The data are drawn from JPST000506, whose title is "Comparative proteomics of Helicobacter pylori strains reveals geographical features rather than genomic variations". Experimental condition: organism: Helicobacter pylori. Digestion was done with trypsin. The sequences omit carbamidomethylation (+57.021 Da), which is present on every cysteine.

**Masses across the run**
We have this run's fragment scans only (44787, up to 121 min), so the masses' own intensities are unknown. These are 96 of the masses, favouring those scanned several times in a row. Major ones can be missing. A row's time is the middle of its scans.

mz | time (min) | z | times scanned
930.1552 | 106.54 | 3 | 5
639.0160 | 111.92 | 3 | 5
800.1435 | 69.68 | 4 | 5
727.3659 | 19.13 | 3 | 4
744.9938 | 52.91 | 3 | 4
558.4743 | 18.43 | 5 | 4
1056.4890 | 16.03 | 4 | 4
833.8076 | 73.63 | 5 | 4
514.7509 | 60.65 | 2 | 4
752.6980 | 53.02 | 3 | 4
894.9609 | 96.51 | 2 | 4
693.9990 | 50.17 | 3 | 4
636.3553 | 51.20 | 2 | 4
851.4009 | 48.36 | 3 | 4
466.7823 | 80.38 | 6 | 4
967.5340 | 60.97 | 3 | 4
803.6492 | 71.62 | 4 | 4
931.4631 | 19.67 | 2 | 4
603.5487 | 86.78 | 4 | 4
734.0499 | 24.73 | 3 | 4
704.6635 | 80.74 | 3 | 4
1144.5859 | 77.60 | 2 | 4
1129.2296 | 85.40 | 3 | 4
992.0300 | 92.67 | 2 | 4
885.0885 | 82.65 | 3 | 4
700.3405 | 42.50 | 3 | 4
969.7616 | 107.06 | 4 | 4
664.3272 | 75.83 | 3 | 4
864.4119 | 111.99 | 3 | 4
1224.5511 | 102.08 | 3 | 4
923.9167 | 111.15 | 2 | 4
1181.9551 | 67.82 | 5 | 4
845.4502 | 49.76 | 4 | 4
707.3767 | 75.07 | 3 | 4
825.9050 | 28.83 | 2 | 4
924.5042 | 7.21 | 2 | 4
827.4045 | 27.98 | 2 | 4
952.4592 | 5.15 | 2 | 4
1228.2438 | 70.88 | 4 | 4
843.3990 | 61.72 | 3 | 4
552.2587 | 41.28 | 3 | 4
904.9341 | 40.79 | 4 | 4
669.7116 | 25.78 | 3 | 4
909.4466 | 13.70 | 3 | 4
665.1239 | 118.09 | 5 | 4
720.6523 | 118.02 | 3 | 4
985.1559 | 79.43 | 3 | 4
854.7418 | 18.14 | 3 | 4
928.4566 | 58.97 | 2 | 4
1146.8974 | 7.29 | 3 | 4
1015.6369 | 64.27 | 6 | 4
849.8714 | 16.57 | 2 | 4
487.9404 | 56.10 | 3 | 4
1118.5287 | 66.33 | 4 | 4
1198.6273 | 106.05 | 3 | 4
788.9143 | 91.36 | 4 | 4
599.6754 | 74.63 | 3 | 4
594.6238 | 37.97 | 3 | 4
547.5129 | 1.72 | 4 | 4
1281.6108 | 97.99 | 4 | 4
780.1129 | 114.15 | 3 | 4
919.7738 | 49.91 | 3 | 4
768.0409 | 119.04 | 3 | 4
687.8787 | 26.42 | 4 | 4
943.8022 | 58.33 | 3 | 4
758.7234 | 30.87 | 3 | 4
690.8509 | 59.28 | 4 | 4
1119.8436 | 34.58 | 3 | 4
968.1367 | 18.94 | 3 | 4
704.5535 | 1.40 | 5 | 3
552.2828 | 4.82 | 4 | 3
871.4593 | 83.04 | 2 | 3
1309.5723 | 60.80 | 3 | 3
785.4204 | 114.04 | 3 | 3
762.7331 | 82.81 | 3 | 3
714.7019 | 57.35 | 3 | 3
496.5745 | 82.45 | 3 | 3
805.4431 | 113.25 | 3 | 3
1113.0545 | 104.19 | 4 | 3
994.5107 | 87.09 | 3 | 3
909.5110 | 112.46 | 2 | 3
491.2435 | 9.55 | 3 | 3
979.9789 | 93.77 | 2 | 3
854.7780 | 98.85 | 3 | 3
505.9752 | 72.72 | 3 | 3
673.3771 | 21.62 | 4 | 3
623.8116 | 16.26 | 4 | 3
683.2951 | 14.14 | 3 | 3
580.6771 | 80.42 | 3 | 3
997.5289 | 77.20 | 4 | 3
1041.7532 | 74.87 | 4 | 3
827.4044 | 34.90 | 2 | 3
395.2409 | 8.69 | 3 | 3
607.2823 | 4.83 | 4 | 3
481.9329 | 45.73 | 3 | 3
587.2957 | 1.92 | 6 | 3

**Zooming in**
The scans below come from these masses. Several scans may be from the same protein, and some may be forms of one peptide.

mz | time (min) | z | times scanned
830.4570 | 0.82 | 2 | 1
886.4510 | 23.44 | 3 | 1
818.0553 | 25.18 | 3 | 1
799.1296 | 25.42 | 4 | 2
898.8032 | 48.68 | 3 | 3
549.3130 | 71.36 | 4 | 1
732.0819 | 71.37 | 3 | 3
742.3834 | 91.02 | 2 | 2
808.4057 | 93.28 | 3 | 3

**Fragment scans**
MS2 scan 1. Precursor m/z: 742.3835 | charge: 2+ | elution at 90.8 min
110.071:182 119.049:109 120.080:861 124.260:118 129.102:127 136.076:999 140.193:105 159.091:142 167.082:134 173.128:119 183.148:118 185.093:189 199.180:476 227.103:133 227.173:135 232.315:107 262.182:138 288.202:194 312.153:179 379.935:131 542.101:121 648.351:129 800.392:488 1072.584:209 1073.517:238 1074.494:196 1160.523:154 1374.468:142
Proposed peptide: ILPSSWYDSLFR
Assignment confidence: 90%
Identified fragments: 120.080 = immonium F | 136.076 = immonium Y | 159.091 = immonium W | 167.082 = int. PS-H2O | 185.093 = int. PS | 199.180 = a(2) | 227.173 = b(2) | 800.392 = y(6) | 1073.517 = y(8) | 1160.523 = y(9)

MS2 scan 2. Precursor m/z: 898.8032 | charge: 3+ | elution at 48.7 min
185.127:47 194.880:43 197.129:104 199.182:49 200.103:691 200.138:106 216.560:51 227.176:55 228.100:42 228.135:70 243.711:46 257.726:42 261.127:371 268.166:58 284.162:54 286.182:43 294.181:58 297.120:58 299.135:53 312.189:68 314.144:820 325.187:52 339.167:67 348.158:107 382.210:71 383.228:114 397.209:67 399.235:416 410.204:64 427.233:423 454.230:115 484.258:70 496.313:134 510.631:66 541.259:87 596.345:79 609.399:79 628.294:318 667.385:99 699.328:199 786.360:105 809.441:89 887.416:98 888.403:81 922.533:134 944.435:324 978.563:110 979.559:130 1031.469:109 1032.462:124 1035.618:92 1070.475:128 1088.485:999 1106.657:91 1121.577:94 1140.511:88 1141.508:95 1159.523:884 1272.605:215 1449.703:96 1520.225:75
Proposed peptide: AQNLPTIALLAMGGTIAGSGASASSGSYK
Assignment confidence: 90%
Identified fragments: 200.103 = b(2) | 294.181 = int. LPT-H2O | 297.120 = b(3)-NH3 | 312.189 = int. LPT | 314.144 = b(3) | 325.187 = int. NLP | 383.228 = int. PTIA | 397.209 = y(3) | 399.235 = a(4) | 410.204 = b(4)-NH3 | 427.233 = b(4) | 454.230 = y(4) | 496.313 = int. PTIAL | 541.259 = y(5) | 609.399 = int. PTIALL | 628.294 = y(6) | 699.328 = y(7) | 786.360 = y(8) | 809.441 = b(8) | 922.533 = b(9) | 1035.618 = b(10) | 1106.657 = b(11)

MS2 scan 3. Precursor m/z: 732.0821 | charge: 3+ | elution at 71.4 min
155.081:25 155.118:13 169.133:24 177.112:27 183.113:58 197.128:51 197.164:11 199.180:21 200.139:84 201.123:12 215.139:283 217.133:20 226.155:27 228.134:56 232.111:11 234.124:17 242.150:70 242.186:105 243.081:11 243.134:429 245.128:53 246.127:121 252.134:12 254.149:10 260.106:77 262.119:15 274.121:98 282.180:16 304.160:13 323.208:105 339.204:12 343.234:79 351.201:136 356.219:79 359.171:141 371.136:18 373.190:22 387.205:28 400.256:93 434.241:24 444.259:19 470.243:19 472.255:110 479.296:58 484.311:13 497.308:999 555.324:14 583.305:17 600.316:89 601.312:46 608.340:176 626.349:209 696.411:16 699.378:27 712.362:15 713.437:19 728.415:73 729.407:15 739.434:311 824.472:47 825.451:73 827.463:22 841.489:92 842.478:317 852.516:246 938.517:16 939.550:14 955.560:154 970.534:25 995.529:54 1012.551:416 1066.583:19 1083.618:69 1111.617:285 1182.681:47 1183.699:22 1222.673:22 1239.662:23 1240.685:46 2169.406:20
Proposed peptide: LELKPFNIQVCLIEPGPVK
Assignment confidence: 99%
Identified fragments: 155.081 = int. PG | 169.133 = int. PV-CO | 197.128 = int. PV | 200.139 = int. NI-CO | 215.139 = a(2) | 217.133 = int. PF-CO | 226.155 = int. KP | 228.134 = int. NI | 232.111 = int. VC-CO | 234.124 = int. FN-CO | 242.150 = int. IQ | 242.186 = int. LK | 243.134 = b(2) | 245.128 = int. PF | 246.127 = int. CL-CO | 252.134 = int. PGP | 254.149 = int. GPV | 260.106 = int. VC | 262.119 = int. FN | 274.121 = int. CL | 282.180 = b(5)-H2O++ | 343.234 = y(3) | 351.201 = int. PGPV | 356.219 = b(3) | 359.171 = int. PFN | 373.190 = int. VCL | 387.205 = int. CLI | 400.256 = y(4) | 472.255 = int. PFNI | 484.311 = b(4) | 497.308 = y(5) | 600.316 = int. PFNIQ | 608.340 = y(6)-H2O | 626.349 = y(6) | 699.378 = int. PFNIQV | 739.434 = y(7) | 824.472 = b(7)-H2O | 825.451 = b(7)-NH3 | 842.478 = b(7) | 852.516 = y(8) | 955.560 = b(8) | 995.529 = y(9)-NH3 | 1012.551 = y(9) | 1066.583 = b(9)-NH3 | 1083.618 = b(9) | 1111.617 = y(10) | 1182.681 = b(10) | 1239.662 = y(11)

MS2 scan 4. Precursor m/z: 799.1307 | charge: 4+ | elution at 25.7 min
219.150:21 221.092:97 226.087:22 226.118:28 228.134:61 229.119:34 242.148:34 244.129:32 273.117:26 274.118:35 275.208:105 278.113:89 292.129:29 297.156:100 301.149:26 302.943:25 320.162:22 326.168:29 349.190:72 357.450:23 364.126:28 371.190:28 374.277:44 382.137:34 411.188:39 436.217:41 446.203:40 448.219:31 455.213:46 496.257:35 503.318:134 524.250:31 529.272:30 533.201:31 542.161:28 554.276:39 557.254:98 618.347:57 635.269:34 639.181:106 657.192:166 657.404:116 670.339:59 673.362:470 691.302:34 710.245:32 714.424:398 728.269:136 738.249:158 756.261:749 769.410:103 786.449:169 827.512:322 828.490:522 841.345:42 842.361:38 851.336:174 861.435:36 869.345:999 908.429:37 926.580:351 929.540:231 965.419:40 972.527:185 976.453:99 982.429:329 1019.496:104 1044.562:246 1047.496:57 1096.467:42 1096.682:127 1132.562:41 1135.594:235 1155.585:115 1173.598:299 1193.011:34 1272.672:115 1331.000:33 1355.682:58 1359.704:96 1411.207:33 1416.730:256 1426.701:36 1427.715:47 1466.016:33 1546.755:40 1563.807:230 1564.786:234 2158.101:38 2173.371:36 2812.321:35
Proposed peptide: EDHCDVLINSAGYGVFGSVEDTPIDEVKK
Assignment confidence: 99%
Identified fragments: 221.092 = int. GY | 226.118 = int. GSV-H2O | 228.134 = int. IN | 229.119 = int. VE | 244.129 = int. GSV | 273.117 = int. NSA | 275.208 = y(2) | 278.113 = int. GYG | 292.129 = int. AGY | 320.162 = int. YGV | 364.126 = b(3)-H2O | 374.277 = y(3) | 382.137 = b(3) | 455.213 = int. PIDE | 503.318 = y(4) | 542.161 = b(4) | 618.347 = y(5) | 639.181 = b(5)-H2O | 657.192 = b(5) | 728.269 = a(6) | 738.249 = b(6)-H2O | 756.261 = b(6) | 828.490 = y(7) | 851.336 = b(7)-H2O | 869.345 = b(7) | 929.540 = y(8) | 982.429 = b(8) | 1044.562 = y(9) | 1096.467 = b(9) | 1155.585 = y(10)-H2O | 1173.598 = y(10) | 1272.672 = y(11) | 1359.704 = y(12) | 1416.730 = y(13) | 1546.755 = y(14)-NH3 | 1563.807 = y(14)

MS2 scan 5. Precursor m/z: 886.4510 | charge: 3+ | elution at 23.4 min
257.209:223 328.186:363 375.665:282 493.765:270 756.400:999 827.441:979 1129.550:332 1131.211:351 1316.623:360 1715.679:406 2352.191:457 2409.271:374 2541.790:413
Proposed peptide: VDIIYTHVGMTPDLFQASLNSHAK
Assignment confidence: 60%
Identified fragments: 328.186 = b(3) | 756.400 = y(7) | 827.441 = y(8) | 1129.550 = b(10)

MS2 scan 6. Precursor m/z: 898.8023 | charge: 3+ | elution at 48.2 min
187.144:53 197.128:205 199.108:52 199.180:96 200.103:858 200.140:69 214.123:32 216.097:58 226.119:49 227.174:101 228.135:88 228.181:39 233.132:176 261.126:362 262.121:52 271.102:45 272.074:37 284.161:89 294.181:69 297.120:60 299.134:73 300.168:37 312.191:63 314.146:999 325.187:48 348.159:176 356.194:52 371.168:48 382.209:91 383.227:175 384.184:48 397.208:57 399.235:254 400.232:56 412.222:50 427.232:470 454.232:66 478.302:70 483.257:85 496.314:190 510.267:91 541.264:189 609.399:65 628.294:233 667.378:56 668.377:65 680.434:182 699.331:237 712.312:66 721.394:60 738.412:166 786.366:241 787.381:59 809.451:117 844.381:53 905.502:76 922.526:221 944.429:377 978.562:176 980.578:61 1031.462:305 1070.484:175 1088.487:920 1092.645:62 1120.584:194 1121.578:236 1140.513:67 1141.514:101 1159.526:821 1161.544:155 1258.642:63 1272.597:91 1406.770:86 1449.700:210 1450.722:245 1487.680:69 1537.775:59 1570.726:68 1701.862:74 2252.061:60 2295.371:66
The same precursor as scan 2. Recurring here: scan 2's b(4), b(8), y(3), y(4), y(5), y(6), y(7) and y(8).
Proposed peptide: AQNLPTIALLAMGGTIAGSGASASSGSYK
Assignment confidence: 90%
Identified fragments: 199.108 = y(3)++ | 200.103 = b(2) | 216.097 = int. GGT | 294.181 = int. LPT-H2O | 297.120 = b(3)-NH3 | 312.191 = int. LPT | 314.146 = b(3) | 325.187 = int. NLP | 356.194 = int. QNL | 383.227 = int. PTIA | 397.208 = y(3) | 399.235 = a(4) | 427.232 = b(4) | 454.232 = y(4) | 496.314 = int. PTIAL | 541.264 = y(5) | 609.399 = int. PTIALL | 628.294 = y(6) | 699.331 = y(7) | 721.394 = b(7)-NH3 | 738.412 = b(7) | 786.366 = y(8) | 809.451 = b(8) | 905.502 = b(9)-NH3 | 1570.726 = y(18)-H2O

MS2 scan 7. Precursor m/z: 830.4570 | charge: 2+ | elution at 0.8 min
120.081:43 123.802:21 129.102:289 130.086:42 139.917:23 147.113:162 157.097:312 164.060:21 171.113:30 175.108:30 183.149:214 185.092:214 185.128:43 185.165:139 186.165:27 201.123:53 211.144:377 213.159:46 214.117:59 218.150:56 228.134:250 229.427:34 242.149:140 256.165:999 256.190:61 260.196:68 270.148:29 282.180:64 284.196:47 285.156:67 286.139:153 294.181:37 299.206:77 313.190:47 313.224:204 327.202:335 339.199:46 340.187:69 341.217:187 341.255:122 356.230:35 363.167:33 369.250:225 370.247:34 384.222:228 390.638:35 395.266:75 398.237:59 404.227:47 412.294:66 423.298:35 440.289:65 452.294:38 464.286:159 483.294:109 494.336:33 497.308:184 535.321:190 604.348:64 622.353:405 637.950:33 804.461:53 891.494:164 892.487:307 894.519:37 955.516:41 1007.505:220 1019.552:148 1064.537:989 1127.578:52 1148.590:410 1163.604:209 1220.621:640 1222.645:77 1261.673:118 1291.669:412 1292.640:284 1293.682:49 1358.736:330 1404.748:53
Proposed peptide: GVVIAGVGN[Deamidated]GNVSAGFLK
Assignment confidence: 99%
Identified fragments: 120.081 = immonium F | 129.102 = a(2) | 130.086 = y(1)-NH3 | 147.113 = y(1) | 157.097 = b(2) | 185.128 = int. IA | 185.165 = int. VI-CO | 213.159 = int. VI | 214.117 = int. NV | 228.134 = int. AGV | 242.149 = int. IAG | 256.165 = b(3) | 260.196 = y(2) | 284.196 = int. VIA | 285.156 = int. AGVG | 341.217 = int. VIAG | 341.255 = a(4) | 363.167 = int. SAGF | 369.250 = b(4) | 412.294 = a(5) | 440.289 = b(5) | 464.286 = y(4) | 497.308 = b(6) | 535.321 = y(5) | 604.348 = y(6)-H2O | 622.353 = y(6) | 892.487 = y(9) | 1007.505 = y(10) | 1064.537 = y(11) | 1163.604 = y(12) | 1220.621 = y(13) | 1291.669 = y(14) | 1404.748 = y(15)

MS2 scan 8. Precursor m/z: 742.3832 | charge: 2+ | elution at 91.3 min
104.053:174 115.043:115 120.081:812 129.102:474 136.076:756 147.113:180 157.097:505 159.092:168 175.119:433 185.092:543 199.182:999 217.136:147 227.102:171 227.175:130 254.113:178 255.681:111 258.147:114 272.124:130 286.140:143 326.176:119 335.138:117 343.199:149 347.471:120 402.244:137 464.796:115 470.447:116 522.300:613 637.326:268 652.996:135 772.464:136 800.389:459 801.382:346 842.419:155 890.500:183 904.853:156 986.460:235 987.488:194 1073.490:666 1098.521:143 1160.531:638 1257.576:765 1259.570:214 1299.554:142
The same precursor as scan 1. Shared peaks include that scan's b(2), y(6) and y(9).
Proposed peptide: ILPSSWYDSLFR
Assignment confidence: 99%
Identified fragments: 120.081 = immonium F | 136.076 = immonium Y | 157.097 = int. PS-CO | 159.092 = immonium W | 175.119 = y(1) | 185.092 = int. PS | 199.182 = a(2) | 227.175 = b(2) | 254.113 = int. PSS-H2O | 272.124 = int. PSS | 522.300 = y(4) | 637.326 = y(5) | 800.389 = y(6) | 986.460 = y(7) | 1073.490 = y(8) | 1160.531 = y(9) | 1257.576 = y(10)

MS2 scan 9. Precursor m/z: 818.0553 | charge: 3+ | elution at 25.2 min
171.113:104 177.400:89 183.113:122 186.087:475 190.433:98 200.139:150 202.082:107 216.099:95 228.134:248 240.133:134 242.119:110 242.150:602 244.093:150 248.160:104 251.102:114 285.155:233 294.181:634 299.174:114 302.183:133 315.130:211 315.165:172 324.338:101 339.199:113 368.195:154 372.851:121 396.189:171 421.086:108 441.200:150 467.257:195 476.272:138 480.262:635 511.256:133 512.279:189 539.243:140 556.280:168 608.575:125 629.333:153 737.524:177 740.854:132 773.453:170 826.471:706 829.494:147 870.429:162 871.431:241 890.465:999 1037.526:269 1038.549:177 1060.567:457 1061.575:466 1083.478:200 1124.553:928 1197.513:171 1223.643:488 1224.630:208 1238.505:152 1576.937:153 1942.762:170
Proposed peptide: IQGEQISNIGSQDMNEEVWFK
Assignment confidence: 90%
Identified fragments: 242.150 = b(2) | 294.181 = y(2) | 299.174 = b(3) | 480.262 = y(3) | 539.243 = b(5)-NH3 | 556.280 = b(5) | 870.429 = b(8) | 1197.513 = y(9)
Apparently also in the isolation window: GGIGQVSFPM[Oxidation]VADITK, charge 2, m/z 818.42; its peaks: 228.134 = b(3) | 248.160 = y(2) | 285.155 = b(4) | 476.272 = y(4) | 512.279 = b(6) | 890.465 = y(8)

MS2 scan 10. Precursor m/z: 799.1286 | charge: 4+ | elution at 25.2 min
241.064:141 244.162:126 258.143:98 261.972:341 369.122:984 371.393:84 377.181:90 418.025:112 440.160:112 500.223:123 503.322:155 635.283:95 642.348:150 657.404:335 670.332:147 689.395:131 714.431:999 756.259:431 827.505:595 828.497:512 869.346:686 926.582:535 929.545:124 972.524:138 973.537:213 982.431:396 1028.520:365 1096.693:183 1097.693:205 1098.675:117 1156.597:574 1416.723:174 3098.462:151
Same precursor as scan 4. Recurring here: that scan's b(6), b(7), b(8), y(4), y(7), y(8) and y(13).
Proposed peptide: EDHCDVLINSAGYGVFGSVEDTPIDEVKK
Assignment confidence: 90%
Identified fragments: 377.181 = int. GYGV | 503.322 = y(4) | 756.259 = b(6) | 828.497 = y(7) | 869.346 = b(7) | 929.545 = y(8) | 982.431 = b(8) | 1416.723 = y(13)

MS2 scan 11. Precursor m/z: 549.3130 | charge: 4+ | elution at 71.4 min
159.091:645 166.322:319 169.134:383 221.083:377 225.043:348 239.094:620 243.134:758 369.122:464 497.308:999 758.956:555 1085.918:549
Proposed peptide: LELKPFNIQVCLIEPGPVK
Assignment confidence: 60%
Identified fragments: 243.134 = b(2) | 497.308 = y(5)

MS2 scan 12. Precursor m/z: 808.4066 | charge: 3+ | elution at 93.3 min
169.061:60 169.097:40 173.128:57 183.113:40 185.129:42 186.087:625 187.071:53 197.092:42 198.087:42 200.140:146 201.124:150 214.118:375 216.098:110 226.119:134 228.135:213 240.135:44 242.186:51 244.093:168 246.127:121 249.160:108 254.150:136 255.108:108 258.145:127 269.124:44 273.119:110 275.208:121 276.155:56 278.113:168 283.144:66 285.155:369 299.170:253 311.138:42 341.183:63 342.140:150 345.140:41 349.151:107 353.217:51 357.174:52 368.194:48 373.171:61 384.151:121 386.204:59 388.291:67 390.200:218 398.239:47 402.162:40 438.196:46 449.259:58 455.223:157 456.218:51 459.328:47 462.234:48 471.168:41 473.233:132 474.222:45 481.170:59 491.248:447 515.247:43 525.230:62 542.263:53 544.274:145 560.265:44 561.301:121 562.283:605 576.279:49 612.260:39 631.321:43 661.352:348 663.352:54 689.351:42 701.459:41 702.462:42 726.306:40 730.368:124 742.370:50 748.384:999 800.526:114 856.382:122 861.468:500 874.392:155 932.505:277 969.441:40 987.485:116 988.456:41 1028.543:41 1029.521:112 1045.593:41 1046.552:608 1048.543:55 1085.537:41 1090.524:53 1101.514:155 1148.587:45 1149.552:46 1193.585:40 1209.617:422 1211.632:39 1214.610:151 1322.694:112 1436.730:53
Proposed peptide: NASSLSADGALNLYNALSVATNEK
Assignment confidence: 99%
Identified fragments: 169.061 = b(2)-NH3 | 173.128 = int. SL-CO | 183.113 = int. SL-H2O | 185.129 = int. AL | 186.087 = b(2) | 187.071 = int. AD | 198.087 = int. TN-H2O | 200.140 = int. LN-CO | 201.124 = int. SL | 216.098 = int. TN | 228.135 = int. LN | 244.093 = int. NE | 246.127 = y(4)++ | 255.108 = b(3)-H2O | 258.145 = y(2)-H2O | 273.119 = b(3) | 276.155 = y(2) | 278.113 = int. YN | 299.170 = int. ALN | 342.140 = b(4)-H2O | 345.140 = int. TNE | 349.151 = int. YNA | 357.174 = int. DGAL | 373.171 = y(3)-NH3 | 386.204 = int. NALS | 390.200 = y(3) | 455.223 = b(5)-H2O | 462.234 = int. LYNA | 473.233 = b(5) | 474.222 = y(4)-NH3 | 491.248 = y(4) | 542.263 = b(6)-H2O | 544.274 = y(5)-H2O | 560.265 = b(6) | 562.283 = y(5) | 661.352 = y(6) | 730.368 = y(7)-H2O | 748.384 = y(7) | 856.382 = b(10)-H2O | 861.468 = y(8) | 874.392 = b(10) | 932.505 = y(9) | 987.485 = b(11) | 1028.543 = y(10)-H2O | 1029.521 = y(10)-NH3 | 1046.552 = y(10) | 1101.514 = b(12) | 1209.617 = y(11) | 1214.610 = b(13) | 1322.694 = y(12) | 1436.730 = y(13)

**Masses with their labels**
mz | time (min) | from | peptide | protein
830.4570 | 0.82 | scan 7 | GVVIAGVGN[Deamidated]GNVSAGFLK | ansA
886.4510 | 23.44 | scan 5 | VDIIYTHVGMTPDLFQASLNSHAK (uncertain) | a variant or close relative of ansA, if the peptide is right
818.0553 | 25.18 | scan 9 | IQGEQISNIGSQDMNEEVWFK | ansA
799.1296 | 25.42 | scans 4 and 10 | EDHCDVLINSAGYGVFGSVEDTPIDEVKK | a variant or close relative of Short-chain oxidoreductase (A0A238GVV0)
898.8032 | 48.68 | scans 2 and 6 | AQNLPTIALLAMGGTIAGSGASASSGSYK | a variant or close relative of ansA
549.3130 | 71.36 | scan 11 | LELKPFNIQVCLIEPGPVK (uncertain) | Short-chain oxidoreductase (A0A238GVV0), if the peptide is right
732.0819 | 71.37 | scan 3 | LELKPFNIQVCLIEPGPVK | Short-chain oxidoreductase (A0A238GVV0)
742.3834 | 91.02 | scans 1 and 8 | ILPSSWYDSLFR | Short-chain oxidoreductase (A0A238GVV0)
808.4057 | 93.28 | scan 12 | NASSLSADGALNLYNALSVATNEK | a variant or close relative of ansA

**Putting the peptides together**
- Scans 1, 3, 4, 8 and 10: 3 peptides of Short-chain oxidoreductase (BCM300_00931, A0A238GVV0) or of its close relatives. Scan 11 may belong here too.
- Scans 2, 6, 7, 9 and 12: 4 peptides of Probable L-asparaginase (ansA, O25424) or of its close relatives. Scan 5 may belong here too.